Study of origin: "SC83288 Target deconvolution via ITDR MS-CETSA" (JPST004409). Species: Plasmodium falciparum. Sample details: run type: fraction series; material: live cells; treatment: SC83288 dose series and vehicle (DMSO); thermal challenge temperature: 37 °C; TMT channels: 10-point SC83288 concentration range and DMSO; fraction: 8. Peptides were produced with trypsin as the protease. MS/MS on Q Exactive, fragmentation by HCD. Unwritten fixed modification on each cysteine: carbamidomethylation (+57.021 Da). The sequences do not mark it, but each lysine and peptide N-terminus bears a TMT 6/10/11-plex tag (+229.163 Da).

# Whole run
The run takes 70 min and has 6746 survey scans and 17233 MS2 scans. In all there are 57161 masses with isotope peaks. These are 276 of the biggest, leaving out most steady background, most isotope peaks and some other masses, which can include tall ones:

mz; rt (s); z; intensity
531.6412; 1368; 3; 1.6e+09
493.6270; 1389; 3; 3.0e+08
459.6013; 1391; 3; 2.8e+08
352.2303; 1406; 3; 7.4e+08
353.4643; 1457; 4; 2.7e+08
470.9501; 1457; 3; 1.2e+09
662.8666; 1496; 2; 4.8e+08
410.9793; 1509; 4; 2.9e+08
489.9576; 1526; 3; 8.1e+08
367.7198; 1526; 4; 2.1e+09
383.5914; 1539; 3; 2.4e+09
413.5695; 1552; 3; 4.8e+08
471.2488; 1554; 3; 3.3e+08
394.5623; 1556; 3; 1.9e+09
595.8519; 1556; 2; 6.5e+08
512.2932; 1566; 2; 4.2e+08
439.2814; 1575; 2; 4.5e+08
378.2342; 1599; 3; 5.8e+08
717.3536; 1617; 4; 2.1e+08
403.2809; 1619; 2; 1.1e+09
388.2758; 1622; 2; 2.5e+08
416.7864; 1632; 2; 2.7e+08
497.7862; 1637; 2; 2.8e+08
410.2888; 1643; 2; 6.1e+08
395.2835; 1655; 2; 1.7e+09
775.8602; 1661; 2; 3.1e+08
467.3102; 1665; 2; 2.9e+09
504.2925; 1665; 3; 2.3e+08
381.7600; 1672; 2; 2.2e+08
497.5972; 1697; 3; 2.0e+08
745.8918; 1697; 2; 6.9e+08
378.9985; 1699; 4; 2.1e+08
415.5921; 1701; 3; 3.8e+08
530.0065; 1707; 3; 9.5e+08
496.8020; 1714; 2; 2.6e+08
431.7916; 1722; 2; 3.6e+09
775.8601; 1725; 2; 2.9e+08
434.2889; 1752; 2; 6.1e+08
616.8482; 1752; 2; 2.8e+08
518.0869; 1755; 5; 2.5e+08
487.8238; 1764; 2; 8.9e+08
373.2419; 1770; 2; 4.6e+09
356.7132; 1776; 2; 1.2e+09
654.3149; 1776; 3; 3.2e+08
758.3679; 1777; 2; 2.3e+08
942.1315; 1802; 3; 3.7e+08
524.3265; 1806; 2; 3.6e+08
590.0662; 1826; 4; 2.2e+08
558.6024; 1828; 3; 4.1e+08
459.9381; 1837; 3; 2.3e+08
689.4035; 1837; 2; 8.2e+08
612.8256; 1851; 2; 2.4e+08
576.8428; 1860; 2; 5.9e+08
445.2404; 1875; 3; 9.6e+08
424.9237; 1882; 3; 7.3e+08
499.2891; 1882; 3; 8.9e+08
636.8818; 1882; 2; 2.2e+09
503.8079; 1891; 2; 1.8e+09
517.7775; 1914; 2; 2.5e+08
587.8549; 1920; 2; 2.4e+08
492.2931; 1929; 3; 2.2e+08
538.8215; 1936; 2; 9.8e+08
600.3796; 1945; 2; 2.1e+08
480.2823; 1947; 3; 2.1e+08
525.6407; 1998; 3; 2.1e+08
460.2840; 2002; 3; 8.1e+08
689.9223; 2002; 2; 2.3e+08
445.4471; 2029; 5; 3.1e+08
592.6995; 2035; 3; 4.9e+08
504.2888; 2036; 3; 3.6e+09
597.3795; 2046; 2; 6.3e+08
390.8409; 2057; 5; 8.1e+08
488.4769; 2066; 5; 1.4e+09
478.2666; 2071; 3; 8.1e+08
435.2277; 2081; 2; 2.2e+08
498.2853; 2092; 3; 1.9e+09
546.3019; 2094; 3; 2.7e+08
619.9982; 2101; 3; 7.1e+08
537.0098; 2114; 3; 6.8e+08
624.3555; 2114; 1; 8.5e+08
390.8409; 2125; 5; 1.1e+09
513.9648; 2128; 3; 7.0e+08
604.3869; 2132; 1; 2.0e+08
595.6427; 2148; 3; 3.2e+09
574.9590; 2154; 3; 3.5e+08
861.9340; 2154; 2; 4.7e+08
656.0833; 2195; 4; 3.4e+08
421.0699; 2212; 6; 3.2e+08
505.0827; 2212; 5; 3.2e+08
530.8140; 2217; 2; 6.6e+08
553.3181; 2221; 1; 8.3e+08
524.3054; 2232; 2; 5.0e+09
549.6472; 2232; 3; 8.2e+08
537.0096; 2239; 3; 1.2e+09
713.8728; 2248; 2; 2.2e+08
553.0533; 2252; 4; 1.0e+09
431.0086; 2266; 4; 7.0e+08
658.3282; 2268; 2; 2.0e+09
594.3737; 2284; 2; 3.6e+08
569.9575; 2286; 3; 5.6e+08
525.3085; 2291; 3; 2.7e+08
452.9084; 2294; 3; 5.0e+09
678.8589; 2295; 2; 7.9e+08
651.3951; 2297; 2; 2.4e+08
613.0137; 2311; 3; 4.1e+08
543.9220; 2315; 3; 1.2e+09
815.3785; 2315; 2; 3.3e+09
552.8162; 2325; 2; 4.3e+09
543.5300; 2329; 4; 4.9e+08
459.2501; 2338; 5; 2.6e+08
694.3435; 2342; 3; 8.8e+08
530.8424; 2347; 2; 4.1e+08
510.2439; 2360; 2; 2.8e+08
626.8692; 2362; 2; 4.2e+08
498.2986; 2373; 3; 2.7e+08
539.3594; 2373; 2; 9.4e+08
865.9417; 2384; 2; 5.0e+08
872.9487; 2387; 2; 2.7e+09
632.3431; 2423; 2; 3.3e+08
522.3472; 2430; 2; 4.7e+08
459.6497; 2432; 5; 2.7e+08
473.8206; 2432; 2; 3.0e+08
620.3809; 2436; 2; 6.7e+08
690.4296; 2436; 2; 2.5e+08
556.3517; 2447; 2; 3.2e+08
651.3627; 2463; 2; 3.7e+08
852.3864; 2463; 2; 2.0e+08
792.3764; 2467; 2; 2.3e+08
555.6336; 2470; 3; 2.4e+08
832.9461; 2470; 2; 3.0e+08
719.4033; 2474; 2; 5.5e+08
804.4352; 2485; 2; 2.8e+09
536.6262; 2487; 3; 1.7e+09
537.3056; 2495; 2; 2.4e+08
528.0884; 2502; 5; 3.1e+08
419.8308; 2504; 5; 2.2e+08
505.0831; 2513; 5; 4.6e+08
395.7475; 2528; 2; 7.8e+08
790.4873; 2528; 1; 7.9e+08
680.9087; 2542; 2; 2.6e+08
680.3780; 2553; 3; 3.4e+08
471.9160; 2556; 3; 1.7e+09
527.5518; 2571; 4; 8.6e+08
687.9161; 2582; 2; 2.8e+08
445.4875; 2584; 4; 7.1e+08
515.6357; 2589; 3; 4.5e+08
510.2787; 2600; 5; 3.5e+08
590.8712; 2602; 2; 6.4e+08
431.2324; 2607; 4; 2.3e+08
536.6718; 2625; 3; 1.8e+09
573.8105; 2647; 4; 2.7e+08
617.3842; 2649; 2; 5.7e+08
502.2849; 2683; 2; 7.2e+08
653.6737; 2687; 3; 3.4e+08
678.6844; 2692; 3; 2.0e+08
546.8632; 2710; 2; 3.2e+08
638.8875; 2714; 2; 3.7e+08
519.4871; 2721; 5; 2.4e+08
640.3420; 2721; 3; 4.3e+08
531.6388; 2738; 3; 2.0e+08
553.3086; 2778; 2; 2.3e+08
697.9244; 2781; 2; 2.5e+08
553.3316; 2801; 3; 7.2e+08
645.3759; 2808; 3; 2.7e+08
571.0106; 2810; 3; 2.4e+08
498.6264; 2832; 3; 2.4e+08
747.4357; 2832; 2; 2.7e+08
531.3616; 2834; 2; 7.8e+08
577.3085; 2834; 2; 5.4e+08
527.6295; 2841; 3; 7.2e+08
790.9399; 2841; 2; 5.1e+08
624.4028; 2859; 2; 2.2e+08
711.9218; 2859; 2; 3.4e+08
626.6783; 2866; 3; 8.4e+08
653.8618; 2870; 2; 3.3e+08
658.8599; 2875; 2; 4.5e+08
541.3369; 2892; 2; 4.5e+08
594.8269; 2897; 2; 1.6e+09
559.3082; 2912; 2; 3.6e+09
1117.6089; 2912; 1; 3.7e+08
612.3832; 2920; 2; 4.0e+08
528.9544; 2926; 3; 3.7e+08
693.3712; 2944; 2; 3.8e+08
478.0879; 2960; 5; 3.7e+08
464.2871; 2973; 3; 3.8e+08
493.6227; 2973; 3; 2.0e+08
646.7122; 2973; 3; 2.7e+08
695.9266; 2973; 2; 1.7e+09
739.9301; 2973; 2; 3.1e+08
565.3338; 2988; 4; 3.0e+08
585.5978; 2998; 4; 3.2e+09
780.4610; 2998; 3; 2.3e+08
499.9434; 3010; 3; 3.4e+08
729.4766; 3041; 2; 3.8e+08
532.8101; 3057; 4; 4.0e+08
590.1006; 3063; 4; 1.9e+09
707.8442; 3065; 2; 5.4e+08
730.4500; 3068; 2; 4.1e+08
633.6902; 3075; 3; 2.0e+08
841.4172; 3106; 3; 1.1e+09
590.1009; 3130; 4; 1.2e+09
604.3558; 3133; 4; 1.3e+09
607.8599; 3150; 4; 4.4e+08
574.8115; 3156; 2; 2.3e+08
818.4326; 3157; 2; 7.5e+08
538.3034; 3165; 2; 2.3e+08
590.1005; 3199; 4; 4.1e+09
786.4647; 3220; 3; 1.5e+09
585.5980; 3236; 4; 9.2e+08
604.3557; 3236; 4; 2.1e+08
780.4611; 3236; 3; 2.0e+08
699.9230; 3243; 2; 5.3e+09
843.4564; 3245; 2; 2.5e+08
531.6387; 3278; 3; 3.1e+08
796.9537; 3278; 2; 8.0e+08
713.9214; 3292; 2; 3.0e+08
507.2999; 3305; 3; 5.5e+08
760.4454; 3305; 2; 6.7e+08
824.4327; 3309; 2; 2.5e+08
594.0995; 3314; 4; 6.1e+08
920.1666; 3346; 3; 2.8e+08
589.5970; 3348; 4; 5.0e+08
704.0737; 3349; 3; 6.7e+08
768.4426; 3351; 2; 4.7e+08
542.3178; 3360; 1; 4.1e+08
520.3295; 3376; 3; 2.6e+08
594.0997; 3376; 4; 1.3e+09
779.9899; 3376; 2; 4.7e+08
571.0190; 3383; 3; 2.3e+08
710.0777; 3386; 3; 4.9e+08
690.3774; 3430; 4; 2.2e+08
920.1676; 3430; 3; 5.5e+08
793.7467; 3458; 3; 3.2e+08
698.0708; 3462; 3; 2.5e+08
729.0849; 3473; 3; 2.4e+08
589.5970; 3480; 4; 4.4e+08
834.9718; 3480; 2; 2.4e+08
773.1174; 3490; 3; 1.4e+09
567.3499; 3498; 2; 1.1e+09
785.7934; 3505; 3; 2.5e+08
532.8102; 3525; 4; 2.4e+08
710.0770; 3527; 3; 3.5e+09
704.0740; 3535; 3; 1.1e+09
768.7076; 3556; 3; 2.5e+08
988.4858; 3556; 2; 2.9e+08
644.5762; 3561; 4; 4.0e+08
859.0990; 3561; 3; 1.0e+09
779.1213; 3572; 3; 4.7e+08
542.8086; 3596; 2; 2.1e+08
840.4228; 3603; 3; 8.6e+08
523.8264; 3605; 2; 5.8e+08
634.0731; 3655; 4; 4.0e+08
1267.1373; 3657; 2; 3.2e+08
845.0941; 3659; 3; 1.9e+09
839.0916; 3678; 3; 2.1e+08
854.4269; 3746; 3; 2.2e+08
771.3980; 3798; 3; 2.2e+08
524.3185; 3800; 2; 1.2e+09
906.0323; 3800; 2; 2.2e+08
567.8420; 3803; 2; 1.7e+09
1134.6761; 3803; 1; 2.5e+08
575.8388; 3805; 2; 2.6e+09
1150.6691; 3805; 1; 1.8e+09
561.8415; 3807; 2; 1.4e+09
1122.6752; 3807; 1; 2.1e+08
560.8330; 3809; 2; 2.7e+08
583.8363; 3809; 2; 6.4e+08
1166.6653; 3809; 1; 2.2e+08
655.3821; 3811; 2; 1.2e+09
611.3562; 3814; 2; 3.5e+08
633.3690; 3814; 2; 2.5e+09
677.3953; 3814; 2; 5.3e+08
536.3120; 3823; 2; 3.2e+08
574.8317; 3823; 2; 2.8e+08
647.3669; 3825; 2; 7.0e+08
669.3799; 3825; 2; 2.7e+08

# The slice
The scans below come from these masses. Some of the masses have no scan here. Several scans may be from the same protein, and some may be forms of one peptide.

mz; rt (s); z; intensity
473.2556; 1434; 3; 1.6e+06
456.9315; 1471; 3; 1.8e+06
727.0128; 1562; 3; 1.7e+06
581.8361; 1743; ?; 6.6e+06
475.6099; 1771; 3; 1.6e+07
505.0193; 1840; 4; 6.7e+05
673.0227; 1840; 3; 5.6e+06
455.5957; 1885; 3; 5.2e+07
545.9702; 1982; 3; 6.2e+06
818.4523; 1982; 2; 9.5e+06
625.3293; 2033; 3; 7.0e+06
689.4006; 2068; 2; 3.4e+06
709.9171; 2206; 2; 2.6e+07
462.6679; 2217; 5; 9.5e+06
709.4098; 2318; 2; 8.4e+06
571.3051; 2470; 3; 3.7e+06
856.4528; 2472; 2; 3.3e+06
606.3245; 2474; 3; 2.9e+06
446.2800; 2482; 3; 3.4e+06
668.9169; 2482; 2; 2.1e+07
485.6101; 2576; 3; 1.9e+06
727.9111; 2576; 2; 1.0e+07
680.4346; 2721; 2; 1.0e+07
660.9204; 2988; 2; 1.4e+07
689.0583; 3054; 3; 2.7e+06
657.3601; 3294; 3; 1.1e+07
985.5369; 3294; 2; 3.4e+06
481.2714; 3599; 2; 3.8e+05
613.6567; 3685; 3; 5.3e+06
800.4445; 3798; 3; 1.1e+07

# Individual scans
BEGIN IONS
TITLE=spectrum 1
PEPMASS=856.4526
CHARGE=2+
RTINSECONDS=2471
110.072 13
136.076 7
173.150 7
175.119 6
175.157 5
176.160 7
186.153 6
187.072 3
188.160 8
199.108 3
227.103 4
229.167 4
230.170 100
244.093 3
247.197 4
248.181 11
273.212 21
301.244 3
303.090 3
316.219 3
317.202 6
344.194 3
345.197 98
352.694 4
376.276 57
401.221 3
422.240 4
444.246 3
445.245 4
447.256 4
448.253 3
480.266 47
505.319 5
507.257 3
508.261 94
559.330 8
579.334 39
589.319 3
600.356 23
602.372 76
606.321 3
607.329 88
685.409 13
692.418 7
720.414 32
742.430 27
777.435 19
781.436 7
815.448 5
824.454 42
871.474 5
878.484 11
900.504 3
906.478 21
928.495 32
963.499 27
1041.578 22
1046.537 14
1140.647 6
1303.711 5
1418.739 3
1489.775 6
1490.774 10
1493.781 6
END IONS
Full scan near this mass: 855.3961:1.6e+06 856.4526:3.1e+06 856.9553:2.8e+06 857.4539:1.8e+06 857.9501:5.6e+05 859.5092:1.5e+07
Identified fragments: 376.28 y1, 505.32 y2, 602.37 y3, 345.20 b1, 508.26 b2, 607.33 b3, 720.41 b4, 777.44 b5, 906.48 b6, 963.50 b7, 685.41 y4-CH4SO, 742.43 y5-CH4SO, 871.47 y6-CH4SO, 928.50 y7-CH4SO, 1041.58 y8-CH4SO, 1140.65 y9-CH4SO, 1303.71 y10-CH4SO, 589.32 b3-H2O, 1046.54 b8-CH4SO, 317.20 a1, 480.27 a2, 579.33 a3, 692.42 a4, 878.48 a6, 824.45 precursor-CH4SO²⁺, 187.07 int. GE, 199.11 int. PE-CO, 227.10 int. PE, 244.09 int. GEG, 136.08 imm. Y, 230.17 intact tag
Plausible peptides:
* DYVLGEGM(ox)PEK [confident]
Protein: Putative papain-like cysteine prorease (Pfa_SERA4, A0A0E4B3F5)

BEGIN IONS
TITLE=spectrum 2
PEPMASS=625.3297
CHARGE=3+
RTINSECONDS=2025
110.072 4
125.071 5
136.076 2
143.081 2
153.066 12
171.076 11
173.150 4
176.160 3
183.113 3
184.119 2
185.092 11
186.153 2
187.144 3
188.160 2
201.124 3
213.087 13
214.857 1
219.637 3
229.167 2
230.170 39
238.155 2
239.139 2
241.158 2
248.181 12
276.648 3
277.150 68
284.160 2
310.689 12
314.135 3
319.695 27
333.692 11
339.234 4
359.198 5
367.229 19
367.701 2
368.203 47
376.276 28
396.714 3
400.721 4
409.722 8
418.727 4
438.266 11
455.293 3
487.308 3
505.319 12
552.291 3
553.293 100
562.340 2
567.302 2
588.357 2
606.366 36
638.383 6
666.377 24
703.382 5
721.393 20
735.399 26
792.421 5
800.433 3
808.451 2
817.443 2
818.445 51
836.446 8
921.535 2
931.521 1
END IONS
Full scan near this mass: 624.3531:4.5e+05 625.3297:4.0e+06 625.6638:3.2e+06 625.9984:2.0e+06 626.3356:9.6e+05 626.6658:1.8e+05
Identified fragments: none
Plausible peptides: no confident match

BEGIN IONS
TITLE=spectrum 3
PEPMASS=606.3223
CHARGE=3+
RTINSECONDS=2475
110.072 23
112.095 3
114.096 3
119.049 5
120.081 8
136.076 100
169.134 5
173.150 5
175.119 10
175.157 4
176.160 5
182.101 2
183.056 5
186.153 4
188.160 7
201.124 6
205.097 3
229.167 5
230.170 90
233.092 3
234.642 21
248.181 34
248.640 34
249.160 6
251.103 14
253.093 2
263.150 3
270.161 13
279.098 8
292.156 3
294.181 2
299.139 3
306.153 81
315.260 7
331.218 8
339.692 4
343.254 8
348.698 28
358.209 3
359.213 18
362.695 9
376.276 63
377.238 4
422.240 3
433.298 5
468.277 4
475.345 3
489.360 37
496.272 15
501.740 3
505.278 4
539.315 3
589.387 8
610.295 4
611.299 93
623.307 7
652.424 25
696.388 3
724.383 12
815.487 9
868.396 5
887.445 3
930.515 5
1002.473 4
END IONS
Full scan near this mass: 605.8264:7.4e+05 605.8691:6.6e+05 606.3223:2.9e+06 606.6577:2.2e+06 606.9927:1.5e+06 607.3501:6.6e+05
Identified fragments: 376.28 y1, 489.36 y2, 652.42 y3, 815.49 y4, 930.52 y5, 359.21 b1, 496.27 b2, 248.64 b2²⁺, 611.30 b3, 306.15 b3²⁺, 724.38 b4, 362.70 b4²⁺, 887.45 b5, 1002.47 b6, 501.74 b6²⁺, 331.22 a1, 468.28 a2, 696.39 a4, 251.10 int. YN(deam)-CO, 253.09 int. HD, 279.10 int. YN(deam), 110.07 imm. H, 136.08 imm. Y, 230.17 intact tag
Plausible peptides:
* EHDIYN(deam)YYLK [probable]
Protein: Putative papain-like cysteine prorease (Pfa_SERA4, A0A0E4B3F5)

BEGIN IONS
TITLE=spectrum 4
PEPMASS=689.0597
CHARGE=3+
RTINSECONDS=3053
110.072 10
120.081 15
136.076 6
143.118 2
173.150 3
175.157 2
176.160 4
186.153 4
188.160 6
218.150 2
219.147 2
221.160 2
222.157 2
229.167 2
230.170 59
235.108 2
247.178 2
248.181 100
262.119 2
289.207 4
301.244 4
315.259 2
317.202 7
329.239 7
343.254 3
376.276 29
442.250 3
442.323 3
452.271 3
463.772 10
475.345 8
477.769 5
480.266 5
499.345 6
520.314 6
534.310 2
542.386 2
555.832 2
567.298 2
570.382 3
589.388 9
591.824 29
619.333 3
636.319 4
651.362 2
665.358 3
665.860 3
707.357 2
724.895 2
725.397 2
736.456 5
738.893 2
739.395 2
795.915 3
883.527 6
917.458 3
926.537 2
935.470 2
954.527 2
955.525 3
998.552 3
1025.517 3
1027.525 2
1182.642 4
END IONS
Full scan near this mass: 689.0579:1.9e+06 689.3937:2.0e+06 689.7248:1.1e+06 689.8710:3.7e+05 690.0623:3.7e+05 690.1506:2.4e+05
Identified fragments: none
Plausible peptides: no reliable match

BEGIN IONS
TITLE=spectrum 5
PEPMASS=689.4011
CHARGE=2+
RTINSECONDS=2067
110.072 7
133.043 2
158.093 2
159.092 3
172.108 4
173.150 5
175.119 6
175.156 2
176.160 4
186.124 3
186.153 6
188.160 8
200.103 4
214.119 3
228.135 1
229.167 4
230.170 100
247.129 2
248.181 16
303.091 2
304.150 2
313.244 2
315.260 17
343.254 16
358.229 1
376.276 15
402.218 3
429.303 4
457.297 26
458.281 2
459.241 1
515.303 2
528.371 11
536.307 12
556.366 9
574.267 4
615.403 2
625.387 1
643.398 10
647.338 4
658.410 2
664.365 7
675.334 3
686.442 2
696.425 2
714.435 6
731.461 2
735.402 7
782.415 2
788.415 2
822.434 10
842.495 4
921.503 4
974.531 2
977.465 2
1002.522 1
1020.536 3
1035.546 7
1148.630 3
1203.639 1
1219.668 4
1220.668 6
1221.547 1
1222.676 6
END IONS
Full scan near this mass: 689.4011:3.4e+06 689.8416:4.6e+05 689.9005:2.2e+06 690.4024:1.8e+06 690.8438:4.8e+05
Identified fragments: 376.28 y1, 536.31 y2, 664.37 y3, 735.40 y4, 822.43 y5, 921.50 y6, 1035.55 y7, 343.25 b1, 457.30 b2, 556.37 b3, 643.40 b4, 714.44 b5, 842.50 b6, 1002.52 b7, 647.34 y3-NH3, 625.39 b4-H2O, 696.43 b5-H2O, 315.26 a1, 429.30 a2, 528.37 a3, 615.40 a4, 686.44 a5, 974.53 a7, 172.11 int. AQ-CO, 186.12 int. NV-CO, 200.10 int. AQ, 214.12 int. NV, 133.04 imm. C(cam), 230.17 intact tag
Plausible peptides:
* INVSAQCK [confident]
Protein: THUMP domain-containing protein (PF3D7_1249100, Q8I4U3)

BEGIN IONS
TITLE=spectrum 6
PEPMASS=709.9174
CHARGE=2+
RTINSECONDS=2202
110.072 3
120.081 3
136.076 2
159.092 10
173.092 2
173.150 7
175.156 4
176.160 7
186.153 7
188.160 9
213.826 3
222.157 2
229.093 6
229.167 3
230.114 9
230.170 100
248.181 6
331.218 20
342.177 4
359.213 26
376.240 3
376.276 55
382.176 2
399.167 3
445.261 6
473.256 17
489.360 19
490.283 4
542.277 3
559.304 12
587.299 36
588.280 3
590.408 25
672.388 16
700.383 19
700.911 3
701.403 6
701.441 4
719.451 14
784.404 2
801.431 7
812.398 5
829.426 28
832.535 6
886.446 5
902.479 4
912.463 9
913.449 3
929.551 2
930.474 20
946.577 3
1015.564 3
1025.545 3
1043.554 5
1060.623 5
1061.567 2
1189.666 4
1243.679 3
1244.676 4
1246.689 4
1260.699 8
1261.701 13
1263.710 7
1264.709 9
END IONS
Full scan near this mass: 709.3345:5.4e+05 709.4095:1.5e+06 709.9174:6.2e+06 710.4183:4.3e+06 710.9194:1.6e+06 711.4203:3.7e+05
Identified fragments: 376.28 y1, 489.36 y2, 590.41 y3, 719.45 y4, 832.54 y5, 946.58 y6, 1060.62 y7, 359.21 b1, 473.26 b2, 587.30 b3, 700.38 b4, 829.43 b5, 930.47 b6, 1043.55 b7, 701.44 y4-H2O, 929.55 y6-NH3, 812.40 b5-NH3, 912.46 b6-H2O, 913.45 b6-NH3, 1025.55 b7-H2O, 331.22 a1, 445.26 a2, 559.30 a3, 672.39 a4, 801.43 a5, 902.48 a6, 1015.56 a7, 700.91 precursor-H2O²⁺, 701.40 precursor-NH3²⁺, 229.09 int. NN, 342.18 int. NNL, 230.17 intact tag
Plausible peptides:
* ENNLETIK [confident]
Protein: Rhoptry neck protein 4 (PF3D7_1116000, Q8IIK5)

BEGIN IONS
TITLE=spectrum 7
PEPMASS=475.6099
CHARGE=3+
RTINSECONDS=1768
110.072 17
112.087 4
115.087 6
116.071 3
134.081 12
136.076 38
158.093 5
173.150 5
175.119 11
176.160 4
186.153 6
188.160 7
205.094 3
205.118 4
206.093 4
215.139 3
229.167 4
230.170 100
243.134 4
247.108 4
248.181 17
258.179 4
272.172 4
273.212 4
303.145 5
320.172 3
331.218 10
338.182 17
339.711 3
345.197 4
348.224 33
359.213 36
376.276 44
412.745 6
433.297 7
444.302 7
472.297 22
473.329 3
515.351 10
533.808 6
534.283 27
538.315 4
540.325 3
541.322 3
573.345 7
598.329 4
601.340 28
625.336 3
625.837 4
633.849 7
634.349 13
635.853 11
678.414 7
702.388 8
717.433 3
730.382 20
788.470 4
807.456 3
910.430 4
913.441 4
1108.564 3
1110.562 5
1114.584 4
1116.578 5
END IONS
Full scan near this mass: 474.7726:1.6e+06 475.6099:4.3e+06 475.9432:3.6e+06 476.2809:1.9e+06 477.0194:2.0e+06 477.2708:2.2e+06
Identified fragments: 376.28 y1, 348.22 y3²⁺, 412.75 y4²⁺, 533.81 y6²⁺, 359.21 b1, 472.30 b2, 601.34 b3, 730.38 b4, 515.35 y2-NH3, 258.18 y2-NH3²⁺, 678.41 y3-NH3, 339.71 y3-NH3²⁺, 807.46 y4-NH3, 331.22 a1, 444.30 a2, 573.35 a3, 702.39 a4, 215.14 int. IE-CO, 243.13 int. IE, 320.17 int. YR, 112.09 imm. R-NH3, 136.08 imm. Y, 230.17 intact tag
Plausible peptides:
* EIEEYRK [probable]
Protein: Uncharacterized protein (PF3D7_0417900, Q8I1Q8)

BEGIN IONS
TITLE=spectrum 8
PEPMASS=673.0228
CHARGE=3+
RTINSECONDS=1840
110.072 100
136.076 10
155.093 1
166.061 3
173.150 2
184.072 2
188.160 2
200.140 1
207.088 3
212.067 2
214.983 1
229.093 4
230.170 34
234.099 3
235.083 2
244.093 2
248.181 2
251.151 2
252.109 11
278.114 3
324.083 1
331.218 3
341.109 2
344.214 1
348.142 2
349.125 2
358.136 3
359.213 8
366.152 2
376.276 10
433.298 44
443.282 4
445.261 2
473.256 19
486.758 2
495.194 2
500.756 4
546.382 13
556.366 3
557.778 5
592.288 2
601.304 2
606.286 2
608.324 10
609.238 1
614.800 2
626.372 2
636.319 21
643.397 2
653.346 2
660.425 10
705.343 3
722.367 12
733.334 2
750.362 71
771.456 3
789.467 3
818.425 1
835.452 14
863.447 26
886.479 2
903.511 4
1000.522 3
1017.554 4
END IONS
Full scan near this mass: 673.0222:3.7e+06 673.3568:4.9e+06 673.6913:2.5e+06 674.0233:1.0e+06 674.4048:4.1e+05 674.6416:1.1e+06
Identified fragments: 376.28 y1, 433.30 y2, 546.38 y3, 660.43 y4, 789.47 y5, 903.51 y6, 1017.55 y7, 359.21 b1, 473.26 b2, 636.32 b3, 750.36 b4, 863.45 b5, 500.76 b6²⁺, 557.78 b7²⁺, 614.80 b8²⁺, 643.40 y4-NH3, 771.46 y5-H2O, 886.48 y6-NH3, 733.33 b4-NH3, 606.29 b8-NH3²⁺, 331.22 a1, 445.26 a2, 608.32 a3, 722.37 a4, 835.45 a5, 229.09 int. NN, 244.09 int. NE, 251.15 int. IH, 252.11 int. HN, 278.11 int. NY, 358.14 int. NNE, 366.15 int. HNN, 495.19 int. HNNE, 110.07 imm. H, 136.08 imm. Y, 230.17 intact tag
Plausible peptides:
* ENYNIHNNENIGK [confident]
Protein: PPPDE peptidase domain-containing protein, putative (PF3D7_1217900, Q8I5M9)

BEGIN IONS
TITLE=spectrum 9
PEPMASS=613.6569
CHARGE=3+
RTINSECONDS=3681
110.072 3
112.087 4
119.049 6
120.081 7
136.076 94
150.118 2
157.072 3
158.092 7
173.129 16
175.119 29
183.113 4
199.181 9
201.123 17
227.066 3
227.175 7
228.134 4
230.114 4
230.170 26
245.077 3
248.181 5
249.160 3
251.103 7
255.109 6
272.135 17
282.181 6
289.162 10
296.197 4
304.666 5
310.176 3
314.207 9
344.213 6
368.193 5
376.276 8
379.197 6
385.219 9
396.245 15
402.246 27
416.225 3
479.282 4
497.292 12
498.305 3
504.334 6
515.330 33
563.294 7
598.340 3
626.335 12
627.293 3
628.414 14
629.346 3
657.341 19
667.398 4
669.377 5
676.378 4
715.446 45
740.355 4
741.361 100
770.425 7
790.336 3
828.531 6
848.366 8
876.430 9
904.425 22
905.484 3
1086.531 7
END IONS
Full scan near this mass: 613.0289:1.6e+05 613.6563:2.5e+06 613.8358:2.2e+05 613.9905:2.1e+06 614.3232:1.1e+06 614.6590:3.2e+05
Identified fragments: none
Plausible peptides: no peptide assigned

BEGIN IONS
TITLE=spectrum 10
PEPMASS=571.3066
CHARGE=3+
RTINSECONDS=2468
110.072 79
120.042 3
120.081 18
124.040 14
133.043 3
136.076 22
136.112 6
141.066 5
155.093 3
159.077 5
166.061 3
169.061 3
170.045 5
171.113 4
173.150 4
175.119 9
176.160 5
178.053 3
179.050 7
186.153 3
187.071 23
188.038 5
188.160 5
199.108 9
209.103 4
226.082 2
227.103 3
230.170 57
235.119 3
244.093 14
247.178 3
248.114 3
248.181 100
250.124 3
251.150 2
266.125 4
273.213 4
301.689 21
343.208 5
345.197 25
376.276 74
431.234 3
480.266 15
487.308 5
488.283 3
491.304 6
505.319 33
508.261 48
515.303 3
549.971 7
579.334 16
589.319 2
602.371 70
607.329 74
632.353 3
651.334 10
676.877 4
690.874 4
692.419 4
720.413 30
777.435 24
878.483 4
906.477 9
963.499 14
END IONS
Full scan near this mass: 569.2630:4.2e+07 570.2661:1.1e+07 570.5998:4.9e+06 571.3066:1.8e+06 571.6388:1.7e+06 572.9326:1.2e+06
Same neutral mass as scan 1, at another charge and at about the same time. Recurring here: scan 1's b3, b4, b5, b6, b7, y1, y2 and y3.
Identified fragments: 376.28 y1, 505.32 y2, 602.37 y3, 301.69 y3²⁺, 345.20 b1, 508.26 b2, 607.33 b3, 720.41 b4, 777.44 b5, 906.48 b6, 963.50 b7, 487.31 y2-H2O, 589.32 b3-H2O, 480.27 a2, 579.33 a3, 692.42 a4, 878.48 a6, 549.97 precursor-CH4SO³⁺, 159.08 int. GE-CO, 169.06 int. GE-H2O, 171.11 int. LG, 187.07 int. GE, 199.11 int. PE-CO, 226.08 int. GEG-H2O, 227.10 int. PE, 244.09 int. GEG, 136.08 imm. Y, 230.17 intact tag
Plausible peptides:
* DYVLGEGM(ox)PEK [confident]
Protein: Putative papain-like cysteine prorease (Pfa_SERA4, A0A0E4B3F5)

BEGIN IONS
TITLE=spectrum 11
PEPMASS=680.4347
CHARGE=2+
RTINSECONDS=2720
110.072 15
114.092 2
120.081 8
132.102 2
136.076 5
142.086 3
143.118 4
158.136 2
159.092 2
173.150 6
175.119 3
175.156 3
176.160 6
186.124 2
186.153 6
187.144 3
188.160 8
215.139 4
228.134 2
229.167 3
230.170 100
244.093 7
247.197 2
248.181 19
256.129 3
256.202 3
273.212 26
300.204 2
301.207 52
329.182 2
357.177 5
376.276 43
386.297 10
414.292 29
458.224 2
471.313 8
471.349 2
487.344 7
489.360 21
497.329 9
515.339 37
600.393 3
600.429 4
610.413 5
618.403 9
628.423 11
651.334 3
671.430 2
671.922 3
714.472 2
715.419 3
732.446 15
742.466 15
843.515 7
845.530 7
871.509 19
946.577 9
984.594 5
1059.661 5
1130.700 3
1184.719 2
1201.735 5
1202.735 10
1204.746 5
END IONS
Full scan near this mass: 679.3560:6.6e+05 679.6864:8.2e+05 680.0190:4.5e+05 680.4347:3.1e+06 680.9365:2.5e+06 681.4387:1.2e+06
Identified fragments: 376.28 y1, 489.36 y2, 618.40 y3, 732.45 y4, 845.53 y5, 946.58 y6, 1059.66 y7, 301.21 b1, 414.29 b2, 515.34 b3, 628.42 b4, 742.47 b5, 871.51 b6, 984.59 b7, 471.35 y2-H2O, 600.39 y3-H2O, 715.42 y4-NH3, 497.33 b3-H2O, 610.41 b4-H2O, 273.21 a1, 386.30 a2, 487.34 a3, 600.43 a4, 714.47 a5, 843.52 a6, 671.43 precursor-H2O²⁺, 671.92 precursor-NH3²⁺, 187.14 int. LT-CO, 215.14 int. LT, 228.13 int. IN, 244.09 int. NE, 329.18 int. TIN, 357.18 int. INE, 458.22 int. TINE, 230.17 intact tag
Plausible peptides:
* ALTINEIK [confident]
Protein: Glutathione synthetase (gs, Q95Z60)

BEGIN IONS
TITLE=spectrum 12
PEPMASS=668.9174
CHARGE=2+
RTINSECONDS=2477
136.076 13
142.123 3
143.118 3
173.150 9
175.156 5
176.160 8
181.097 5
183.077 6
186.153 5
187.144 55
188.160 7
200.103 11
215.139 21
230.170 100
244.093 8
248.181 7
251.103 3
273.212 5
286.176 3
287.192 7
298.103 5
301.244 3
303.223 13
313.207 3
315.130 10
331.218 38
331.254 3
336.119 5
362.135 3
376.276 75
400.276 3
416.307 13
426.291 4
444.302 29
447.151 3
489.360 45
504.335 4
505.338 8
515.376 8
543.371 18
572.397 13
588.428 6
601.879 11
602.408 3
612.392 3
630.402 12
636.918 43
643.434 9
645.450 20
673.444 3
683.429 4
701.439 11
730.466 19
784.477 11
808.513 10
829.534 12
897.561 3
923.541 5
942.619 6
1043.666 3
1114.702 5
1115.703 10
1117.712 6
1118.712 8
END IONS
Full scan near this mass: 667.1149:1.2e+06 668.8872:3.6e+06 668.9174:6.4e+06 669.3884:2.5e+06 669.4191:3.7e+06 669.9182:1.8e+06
Identified fragments: 376.28 y1, 489.36 y2, 331.22 b1, 444.30 b2, 543.37 b3, 630.40 b4, 701.44 b5, 572.40 y3-CH4SO, 643.43 y4-CH4SO, 730.47 y5-CH4SO, 829.53 y6-CH4SO, 942.62 y7-CH4SO, 426.29 b2-H2O, 612.39 b4-H2O, 683.43 b5-H2O, 784.48 b6-CH4SO, 897.56 b7-CH4SO, 303.22 a1, 416.31 a2, 515.38 a3, 602.41 a4, 673.44 a5, 636.92 precursor-CH4SO²⁺, 230.17 intact tag
Plausible peptides:
* TIVSAM(ox)LK [confident]
Protein: Putative papain-like cysteine prorease (Pfa_SERA4, A0A0E4B3F5)

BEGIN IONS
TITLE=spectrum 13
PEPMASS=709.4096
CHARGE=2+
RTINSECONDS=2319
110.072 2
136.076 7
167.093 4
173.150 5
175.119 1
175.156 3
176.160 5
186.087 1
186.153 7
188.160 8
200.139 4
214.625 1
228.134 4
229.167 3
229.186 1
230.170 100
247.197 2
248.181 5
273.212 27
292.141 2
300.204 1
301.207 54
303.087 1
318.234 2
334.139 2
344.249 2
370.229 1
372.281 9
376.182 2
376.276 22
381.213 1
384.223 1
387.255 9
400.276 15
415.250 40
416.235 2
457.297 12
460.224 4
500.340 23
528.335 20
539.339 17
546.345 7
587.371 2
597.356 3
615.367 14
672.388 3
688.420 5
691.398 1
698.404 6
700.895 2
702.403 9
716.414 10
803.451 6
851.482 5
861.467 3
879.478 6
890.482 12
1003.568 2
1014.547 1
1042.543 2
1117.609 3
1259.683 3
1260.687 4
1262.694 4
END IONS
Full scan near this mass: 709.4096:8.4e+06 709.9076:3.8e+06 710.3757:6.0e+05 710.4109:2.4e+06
Identified fragments: 376.28 y1, 539.34 y2, 702.40 y3, 803.45 y4, 890.48 y5, 1003.57 y6, 1117.61 y7, 301.21 b1, 415.25 b2, 528.34 b3, 615.37 b4, 716.41 b5, 879.48 b6, 1042.54 b7, 597.36 b4-H2O, 698.40 b5-H2O, 861.47 b6-H2O, 273.21 a1, 387.26 a2, 500.34 a3, 587.37 a4, 688.42 a5, 851.48 a6, 1014.55 a7, 700.90 precursor-NH3²⁺, 200.14 int. NI-CO, 228.13 int. NI, 136.08 imm. Y, 230.17 intact tag
Plausible peptides:
* ANISTYYK [confident]
Protein: Rhoptry neck protein 4 (PF3D7_1116000, Q8IIK5)

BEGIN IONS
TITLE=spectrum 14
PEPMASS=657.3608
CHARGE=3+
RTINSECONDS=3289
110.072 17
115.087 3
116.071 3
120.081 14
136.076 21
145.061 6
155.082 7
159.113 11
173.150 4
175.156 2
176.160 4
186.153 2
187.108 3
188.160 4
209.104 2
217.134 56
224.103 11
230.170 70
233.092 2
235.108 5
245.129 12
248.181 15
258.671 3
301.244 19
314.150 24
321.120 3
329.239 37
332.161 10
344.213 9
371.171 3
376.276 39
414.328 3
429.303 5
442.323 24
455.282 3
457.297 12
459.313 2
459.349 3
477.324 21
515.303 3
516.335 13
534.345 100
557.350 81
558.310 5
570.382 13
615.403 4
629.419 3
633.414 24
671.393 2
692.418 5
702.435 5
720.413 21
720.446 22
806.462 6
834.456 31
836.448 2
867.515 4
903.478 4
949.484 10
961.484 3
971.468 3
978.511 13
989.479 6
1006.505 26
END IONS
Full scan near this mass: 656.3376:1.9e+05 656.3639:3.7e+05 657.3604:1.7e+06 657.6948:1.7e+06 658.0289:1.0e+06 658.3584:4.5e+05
Identified fragments: 376.28 y1, 477.32 y2, 534.35 y3, 633.41 y4, 720.45 y5, 867.52 y6, 329.24 b1, 442.32 b2, 557.35 b3, 720.41 b4, 834.46 b5, 949.48 b6, 1006.51 b7, 459.31 y2-H2O, 516.34 y3-H2O, 258.67 y3-H2O²⁺, 615.40 y4-H2O, 702.44 y5-H2O, 989.48 b7-NH3, 301.24 a1, 414.33 a2, 692.42 a4, 806.46 a5, 978.51 a7, 155.08 int. GP, 159.11 int. SV-CO, 187.11 int. SV, 217.13 int. PF-CO, 235.11 int. FS, 245.13 int. PF, 314.15 int. PFS-H2O, 332.16 int. PFS, 120.08 imm. F, 136.08 imm. Y, 230.17 intact tag
Plausible peptides:
* VLDYNN(deam)GPFSVGTK [probable]
Protein: Putative papain-like cysteine prorease (Pfa_SERA4, A0A0E4B3F5)

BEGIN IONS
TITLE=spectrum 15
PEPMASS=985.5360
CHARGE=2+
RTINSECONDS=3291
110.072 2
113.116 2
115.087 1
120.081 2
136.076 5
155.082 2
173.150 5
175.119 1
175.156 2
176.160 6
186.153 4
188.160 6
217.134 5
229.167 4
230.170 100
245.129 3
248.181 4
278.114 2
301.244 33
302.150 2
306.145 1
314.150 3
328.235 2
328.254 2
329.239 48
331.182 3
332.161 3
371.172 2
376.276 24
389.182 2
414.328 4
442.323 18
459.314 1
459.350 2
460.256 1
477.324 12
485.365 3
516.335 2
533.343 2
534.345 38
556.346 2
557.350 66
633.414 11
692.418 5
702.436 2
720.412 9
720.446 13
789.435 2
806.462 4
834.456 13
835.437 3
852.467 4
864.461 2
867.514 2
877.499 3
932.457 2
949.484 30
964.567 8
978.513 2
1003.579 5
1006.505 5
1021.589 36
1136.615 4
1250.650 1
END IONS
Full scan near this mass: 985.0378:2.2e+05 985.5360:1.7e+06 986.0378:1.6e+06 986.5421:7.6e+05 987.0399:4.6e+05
Same neutral mass as scan 14, in a different charge state and at about the same time. Shared peaks include that scan's b6, b7, y1, y2, y3, y4, y5 and y6.
Identified fragments: 376.28 y1, 477.32 y2, 534.35 y3, 633.41 y4, 720.45 y5, 867.51 y6, 964.57 y7, 1021.59 y8, 1136.62 y9, 329.24 b1, 442.32 b2, 557.35 b3, 720.41 b4, 834.46 b5, 949.48 b6, 1006.51 b7, 459.31 y2-H2O, 516.34 y3-H2O, 702.44 y5-H2O, 1003.58 y8-H2O, 932.46 b6-NH3, 301.24 a1, 414.33 a2, 692.42 a4, 806.46 a5, 978.51 a7, 155.08 int. GP, 217.13 int. PF-CO, 245.13 int. PF, 278.11 int. YN, 302.15 int. GPF, 314.15 int. PFS-H2O, 332.16 int. PFS, 389.18 int. GPFS, 120.08 imm. F, 136.08 imm. Y, 230.17 intact tag
Plausible peptides:
* VLDYNN(deam)GPFSVGTK [confident]
Protein: Putative papain-like cysteine prorease (Pfa_SERA4, A0A0E4B3F5)

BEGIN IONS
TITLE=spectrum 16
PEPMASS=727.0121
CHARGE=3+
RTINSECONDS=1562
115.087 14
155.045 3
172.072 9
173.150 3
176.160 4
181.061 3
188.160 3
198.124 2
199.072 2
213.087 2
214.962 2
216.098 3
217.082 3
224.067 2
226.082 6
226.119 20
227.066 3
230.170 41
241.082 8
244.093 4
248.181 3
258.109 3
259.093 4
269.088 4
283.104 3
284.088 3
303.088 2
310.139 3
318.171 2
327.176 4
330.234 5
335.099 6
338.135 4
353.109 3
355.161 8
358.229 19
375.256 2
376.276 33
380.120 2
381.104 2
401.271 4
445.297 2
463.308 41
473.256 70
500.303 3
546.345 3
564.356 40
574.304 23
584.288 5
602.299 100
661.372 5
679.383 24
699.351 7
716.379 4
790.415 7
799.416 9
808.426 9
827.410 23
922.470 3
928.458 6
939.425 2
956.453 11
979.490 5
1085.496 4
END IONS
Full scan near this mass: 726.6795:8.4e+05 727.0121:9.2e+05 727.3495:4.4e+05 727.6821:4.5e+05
Identified fragments: 376.28 y1, 463.31 y2, 564.36 y3, 679.38 y4, 808.43 y5, 922.47 y6, 979.49 y7, 358.23 b1, 473.26 b2, 602.30 b3, 699.35 b4, 827.41 b5, 956.45 b6, 1085.50 b7, 445.30 y2-H2O, 546.35 y3-H2O, 661.37 y4-H2O, 790.42 y5-H2O, 584.29 b3-H2O, 939.43 b6-NH3, 330.23 a1, 574.30 a3, 799.42 a5, 928.46 a6, 172.07 int. NG, 198.12 int. PQ-CO, 199.07 int. DT-H2O, 216.10 int. EN-CO, 217.08 int. DT, 226.08 int. EN-H2O, 226.12 int. PQ, 241.08 int. EE-H2O, 244.09 int. EN, 258.11 int. QE, 259.09 int. EE, 355.16 int. EPQ, 230.17 intact tag
Plausible peptides:
* QDEPQEENGNEDTSK with an M+1 precursor [probable]
Protein: THUMP domain-containing protein (PF3D7_1249100, Q8I4U3)

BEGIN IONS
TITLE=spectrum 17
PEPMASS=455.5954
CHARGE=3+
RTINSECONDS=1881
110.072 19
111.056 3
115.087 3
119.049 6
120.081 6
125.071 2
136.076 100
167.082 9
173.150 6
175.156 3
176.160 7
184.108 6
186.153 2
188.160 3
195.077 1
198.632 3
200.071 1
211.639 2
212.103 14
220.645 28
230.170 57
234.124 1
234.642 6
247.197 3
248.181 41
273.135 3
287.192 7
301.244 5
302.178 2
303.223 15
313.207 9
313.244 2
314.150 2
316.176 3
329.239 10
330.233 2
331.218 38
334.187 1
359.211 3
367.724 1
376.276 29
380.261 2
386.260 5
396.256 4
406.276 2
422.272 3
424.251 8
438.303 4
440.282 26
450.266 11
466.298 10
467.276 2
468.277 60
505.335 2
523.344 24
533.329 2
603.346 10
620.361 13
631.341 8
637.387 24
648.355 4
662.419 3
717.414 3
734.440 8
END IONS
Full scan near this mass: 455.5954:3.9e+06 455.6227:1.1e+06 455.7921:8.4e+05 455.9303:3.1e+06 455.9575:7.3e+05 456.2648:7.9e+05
Identified fragments: 376.28 y1, 523.34 y2, 637.39 y3, 734.44 y4, 367.72 y4²⁺, 331.22 b1, 468.28 b2, 234.64 b2²⁺, 631.34 b3, 316.18 b3²⁺, 505.34 y2-H2O, 620.36 y3-NH3, 717.41 y4-NH3, 359.21 y4-NH3²⁺, 450.27 b2-H2O, 303.22 a1, 440.28 a2, 603.35 a3, 184.11 int. PN-CO, 212.10 int. PN, 110.07 imm. H, 120.08 imm. F, 136.08 imm. Y, 230.17 intact tag
Plausible peptides:
* THYPNFK [probable]
Protein: arginine--tRNA ligase (PF3D7_1218600, Q8I5M2)

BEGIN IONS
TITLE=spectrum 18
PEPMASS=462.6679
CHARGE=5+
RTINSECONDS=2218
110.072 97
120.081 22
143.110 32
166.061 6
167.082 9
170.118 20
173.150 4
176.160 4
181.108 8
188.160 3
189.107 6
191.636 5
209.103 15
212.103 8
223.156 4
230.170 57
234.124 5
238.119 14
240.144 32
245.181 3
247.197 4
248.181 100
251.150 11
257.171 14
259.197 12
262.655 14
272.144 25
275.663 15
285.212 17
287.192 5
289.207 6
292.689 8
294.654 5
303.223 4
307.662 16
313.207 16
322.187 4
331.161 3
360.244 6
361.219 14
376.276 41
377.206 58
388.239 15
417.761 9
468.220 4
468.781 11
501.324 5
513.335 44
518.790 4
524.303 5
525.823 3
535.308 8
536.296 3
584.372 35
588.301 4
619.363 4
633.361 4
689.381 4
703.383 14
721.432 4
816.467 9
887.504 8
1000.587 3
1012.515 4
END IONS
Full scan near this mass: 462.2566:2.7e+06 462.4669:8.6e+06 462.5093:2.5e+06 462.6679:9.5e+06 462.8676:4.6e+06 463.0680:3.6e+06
Identified fragments: none
Plausible peptides: no confident match

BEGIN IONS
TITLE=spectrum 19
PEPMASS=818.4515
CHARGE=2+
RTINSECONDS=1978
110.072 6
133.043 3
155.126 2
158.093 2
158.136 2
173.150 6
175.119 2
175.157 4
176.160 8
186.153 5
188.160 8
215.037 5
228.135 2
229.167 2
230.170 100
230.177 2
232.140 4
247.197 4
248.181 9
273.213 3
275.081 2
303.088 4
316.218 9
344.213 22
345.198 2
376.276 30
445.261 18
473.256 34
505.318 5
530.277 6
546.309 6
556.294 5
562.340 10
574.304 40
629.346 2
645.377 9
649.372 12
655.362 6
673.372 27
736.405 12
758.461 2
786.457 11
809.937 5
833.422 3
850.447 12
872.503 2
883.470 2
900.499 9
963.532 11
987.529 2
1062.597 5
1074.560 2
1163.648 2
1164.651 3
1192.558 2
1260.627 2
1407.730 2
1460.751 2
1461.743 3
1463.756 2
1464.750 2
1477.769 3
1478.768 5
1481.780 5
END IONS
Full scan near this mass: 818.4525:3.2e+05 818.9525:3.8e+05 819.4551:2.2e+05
Identified fragments: 376.28 y1, 505.32 y2, 562.34 y3, 649.37 y4, 736.41 y5, 850.45 y6, 963.53 y7, 1062.60 y8, 1163.65 y9, 344.21 b1, 473.26 b2, 574.30 b3, 673.37 b4, 786.46 b5, 900.50 b6, 987.53 b7, 1074.56 b8, 1260.63 b10, 833.42 y6-NH3, 556.29 b3-H2O, 655.36 b4-H2O, 883.47 b6-NH3, 316.22 a1, 445.26 a2, 546.31 a3, 645.38 a4, 758.46 a5, 872.50 a6, 809.94 precursor-NH3²⁺, 228.14 int. LN, 230.17 intact tag, 1164.65 y9 M+1
Plausible peptides:
* NETVLNSSGEK [confident]
Protein: THUMP domain-containing protein (PF3D7_1249100, Q8I4U3)

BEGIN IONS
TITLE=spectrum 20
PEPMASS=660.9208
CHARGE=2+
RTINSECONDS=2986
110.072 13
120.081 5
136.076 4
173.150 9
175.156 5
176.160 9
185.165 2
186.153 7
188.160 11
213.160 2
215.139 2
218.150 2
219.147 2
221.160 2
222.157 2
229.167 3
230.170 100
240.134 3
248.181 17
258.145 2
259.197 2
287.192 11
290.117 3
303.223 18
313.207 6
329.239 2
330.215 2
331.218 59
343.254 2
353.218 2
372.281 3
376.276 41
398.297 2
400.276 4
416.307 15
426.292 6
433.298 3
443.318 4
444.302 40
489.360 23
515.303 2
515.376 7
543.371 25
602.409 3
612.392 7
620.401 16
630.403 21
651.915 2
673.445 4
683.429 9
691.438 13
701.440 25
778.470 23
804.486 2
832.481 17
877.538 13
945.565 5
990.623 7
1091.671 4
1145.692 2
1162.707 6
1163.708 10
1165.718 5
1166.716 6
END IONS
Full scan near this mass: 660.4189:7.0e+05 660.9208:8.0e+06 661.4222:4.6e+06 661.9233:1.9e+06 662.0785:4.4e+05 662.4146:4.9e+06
Against scan 12, the neutral mass is about 15.99 Da lighter. Recurring here: that scan's b1, b2, b3, b4, b5, y1 and y2.
Identified fragments: 376.28 y1, 489.36 y2, 620.40 y3, 691.44 y4, 778.47 y5, 877.54 y6, 990.62 y7, 331.22 b1, 444.30 b2, 543.37 b3, 630.40 b4, 701.44 b5, 832.48 b6, 945.57 b7, 426.29 b2-H2O, 612.39 b4-H2O, 683.43 b5-H2O, 303.22 a1, 416.31 a2, 515.38 a3, 602.41 a4, 673.45 a5, 804.49 a6, 651.92 precursor-H2O²⁺, 185.17 int. IV-CO, 213.16 int. IV, 240.13 int. VSA-H2O, 258.15 int. VSA, 290.12 int. SAM, 230.17 intact tag
Plausible peptides:
* TIVSAMLK [confident]
Protein: Putative papain-like cysteine prorease (Pfa_SERA4, A0A0E4B3F5)

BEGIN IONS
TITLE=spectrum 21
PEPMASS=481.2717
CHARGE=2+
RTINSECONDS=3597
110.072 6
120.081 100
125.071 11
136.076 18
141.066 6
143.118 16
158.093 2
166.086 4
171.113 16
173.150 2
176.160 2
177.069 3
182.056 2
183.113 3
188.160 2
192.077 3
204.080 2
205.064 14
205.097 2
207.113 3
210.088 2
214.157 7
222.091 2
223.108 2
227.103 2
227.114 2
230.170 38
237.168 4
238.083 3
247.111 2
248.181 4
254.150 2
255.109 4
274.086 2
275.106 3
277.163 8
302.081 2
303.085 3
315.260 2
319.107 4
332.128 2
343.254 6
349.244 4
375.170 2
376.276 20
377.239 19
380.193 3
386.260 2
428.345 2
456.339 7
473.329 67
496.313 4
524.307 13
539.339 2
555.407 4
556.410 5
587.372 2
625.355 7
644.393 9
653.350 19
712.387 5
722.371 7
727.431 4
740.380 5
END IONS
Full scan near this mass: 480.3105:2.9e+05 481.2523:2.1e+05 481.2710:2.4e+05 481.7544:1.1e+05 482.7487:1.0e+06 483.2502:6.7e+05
Identified fragments: none
Plausible peptides: none found

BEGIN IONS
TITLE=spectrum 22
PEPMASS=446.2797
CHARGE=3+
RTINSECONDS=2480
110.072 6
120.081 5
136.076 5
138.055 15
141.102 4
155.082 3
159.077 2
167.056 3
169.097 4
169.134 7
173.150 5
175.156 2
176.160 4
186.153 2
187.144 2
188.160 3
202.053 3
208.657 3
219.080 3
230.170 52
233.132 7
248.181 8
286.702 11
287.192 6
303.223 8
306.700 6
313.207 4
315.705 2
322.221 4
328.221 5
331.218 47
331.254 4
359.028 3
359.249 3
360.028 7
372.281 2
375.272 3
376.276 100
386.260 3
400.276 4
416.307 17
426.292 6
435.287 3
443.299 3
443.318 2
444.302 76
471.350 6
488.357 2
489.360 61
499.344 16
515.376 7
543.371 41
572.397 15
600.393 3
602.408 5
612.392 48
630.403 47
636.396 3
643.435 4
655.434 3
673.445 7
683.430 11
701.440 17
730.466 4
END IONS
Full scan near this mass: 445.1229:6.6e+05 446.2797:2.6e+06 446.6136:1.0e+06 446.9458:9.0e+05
Same neutral mass as scan 12, in a different charge state and at about the same time. The peaks in common include that scan's b1, b2, b3, b4, b5, y1 and y2.
Identified fragments: 376.28 y1, 489.36 y2, 636.40 y3, 331.22 b1, 444.30 b2, 543.37 b3, 630.40 b4, 701.44 b5, 359.25 y1-NH3, 471.35 y2-H2O, 572.40 y3-CH4SO, 643.44 y4-CH4SO, 730.47 y5-CH4SO, 426.29 b2-H2O, 612.39 b4-H2O, 683.43 b5-H2O, 303.22 a1, 416.31 a2, 515.38 a3, 602.41 a4, 673.45 a5, 159.08 int. SA, 219.08 int. AM(ox), 230.17 intact tag
Plausible peptides:
* TIVSAM(ox)LK [confident]
Protein: Putative papain-like cysteine prorease (Pfa_SERA4, A0A0E4B3F5)

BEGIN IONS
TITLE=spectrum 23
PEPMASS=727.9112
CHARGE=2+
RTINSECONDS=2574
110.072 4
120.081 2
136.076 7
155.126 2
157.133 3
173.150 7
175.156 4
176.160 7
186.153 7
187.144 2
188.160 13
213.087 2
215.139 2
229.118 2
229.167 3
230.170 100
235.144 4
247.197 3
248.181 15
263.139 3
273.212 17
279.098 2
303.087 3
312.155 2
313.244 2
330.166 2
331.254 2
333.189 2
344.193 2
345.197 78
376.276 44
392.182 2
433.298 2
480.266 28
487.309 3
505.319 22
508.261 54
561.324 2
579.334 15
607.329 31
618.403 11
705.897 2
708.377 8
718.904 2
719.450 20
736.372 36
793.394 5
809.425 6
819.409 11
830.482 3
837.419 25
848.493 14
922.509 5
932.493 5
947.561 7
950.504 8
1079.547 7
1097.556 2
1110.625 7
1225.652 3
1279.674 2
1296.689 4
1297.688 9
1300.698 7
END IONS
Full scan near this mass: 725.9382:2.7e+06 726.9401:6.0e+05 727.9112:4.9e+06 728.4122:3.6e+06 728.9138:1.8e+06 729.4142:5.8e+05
Identified fragments: 376.28 y1, 505.32 y2, 618.40 y3, 719.45 y4, 848.49 y5, 947.56 y6, 1110.63 y7, 345.20 b1, 508.26 b2, 607.33 b3, 736.37 b4, 837.42 b5, 950.50 b6, 1079.55 b7, 487.31 y2-H2O, 830.48 y5-H2O, 819.41 b5-H2O, 932.49 b6-H2O, 480.27 a2, 579.33 a3, 708.38 a4, 809.43 a5, 922.51 a6, 718.90 precursor-H2O²⁺, 187.14 int. TL-CO, 215.14 int. TL, 229.12 int. VE, 235.14 int. YV-CO, 263.14 int. YV, 312.16 int. VET-H2O, 330.17 int. VET, 392.18 int. YVE, 136.08 imm. Y, 230.17 intact tag
Plausible peptides:
* DYVETLEK [confident]
Protein: Rhoptry neck protein 4 (PF3D7_1116000, Q8IIK5)

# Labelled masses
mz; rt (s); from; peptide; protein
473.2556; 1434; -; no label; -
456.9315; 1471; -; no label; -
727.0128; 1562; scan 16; QDEPQEENGNEDTSK with an M+1 precursor; THUMP domain-containing protein (Q8I4U3)
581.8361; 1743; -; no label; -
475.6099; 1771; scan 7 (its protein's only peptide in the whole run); EIEEYRK; Uncharacterized protein (Q8I1Q8) (rests on one peptide)
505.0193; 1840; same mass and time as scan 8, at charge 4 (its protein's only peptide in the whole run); ENYNIHNNENIGK; PPPDE peptidase domain-containing protein, putative (Q8I5M9) (rests on one peptide)
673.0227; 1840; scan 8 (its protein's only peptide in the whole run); ENYNIHNNENIGK; PPPDE peptidase domain-containing protein, putative (Q8I5M9) (rests on one peptide)
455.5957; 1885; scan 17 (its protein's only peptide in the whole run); THYPNFK; arginine--tRNA ligase (Q8I5M2) (rests on one peptide)
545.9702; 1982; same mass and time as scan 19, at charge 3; NETVLNSSGEK; THUMP domain-containing protein (Q8I4U3)
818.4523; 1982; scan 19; NETVLNSSGEK; THUMP domain-containing protein (Q8I4U3)
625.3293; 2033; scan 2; no label; -
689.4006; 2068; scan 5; INVSAQCK; THUMP domain-containing protein (Q8I4U3)
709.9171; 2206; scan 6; ENNLETIK; Rhoptry neck protein 4 (Q8IIK5)
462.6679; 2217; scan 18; no label; -
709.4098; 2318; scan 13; ANISTYYK; Rhoptry neck protein 4 (Q8IIK5)
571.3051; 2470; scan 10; DYVLGEGM(ox)PEK; Putative papain-like cysteine prorease (A0A0E4B3F5)
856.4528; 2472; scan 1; DYVLGEGM(ox)PEK; Putative papain-like cysteine prorease (A0A0E4B3F5)
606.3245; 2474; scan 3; EHDIYN(deam)YYLK; Putative papain-like cysteine prorease (A0A0E4B3F5)
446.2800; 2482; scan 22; TIVSAM(ox)LK; Putative papain-like cysteine prorease (A0A0E4B3F5)
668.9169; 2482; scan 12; TIVSAM(ox)LK; Putative papain-like cysteine prorease (A0A0E4B3F5)
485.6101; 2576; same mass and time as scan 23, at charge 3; DYVETLEK; Rhoptry neck protein 4 (Q8IIK5)
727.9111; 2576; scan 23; DYVETLEK; Rhoptry neck protein 4 (Q8IIK5)
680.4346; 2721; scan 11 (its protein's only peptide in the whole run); ALTINEIK; Glutathione synthetase (Q95Z60) (rests on one peptide)
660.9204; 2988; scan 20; TIVSAMLK; Putative papain-like cysteine prorease (A0A0E4B3F5)
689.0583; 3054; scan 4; no label; -
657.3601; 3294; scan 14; VLDYNN(deam)GPFSVGTK; Putative papain-like cysteine prorease (A0A0E4B3F5)
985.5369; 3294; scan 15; VLDYNN(deam)GPFSVGTK; Putative papain-like cysteine prorease (A0A0E4B3F5)
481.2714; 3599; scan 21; no label; -
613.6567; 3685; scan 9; no label; -
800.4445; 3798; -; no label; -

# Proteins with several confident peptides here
- Scans 1, 3, 10, 12, 14, 15, 20 and 22: 4 peptides of Putative papain-like cysteine prorease (Pfa_SERA4, A0A0E4B3F5). These scans cover residues 117-124, 253-263, 594-607 and 740-749 of its 970 residues.
- Scans 5, 16 and 19: 3 peptides of THUMP domain-containing protein (PF3D7_1249100, Q8I4U3). These scans cover residues 26-33, 217-231 and 306-316 of its 392 residues.
- Scans 6, 13 and 23: 3 peptides of Rhoptry neck protein 4 (PF3D7_1116000, Q8IIK5). These scans cover residues 151-158, 981-988 and 1035-1042 of its 1201 residues.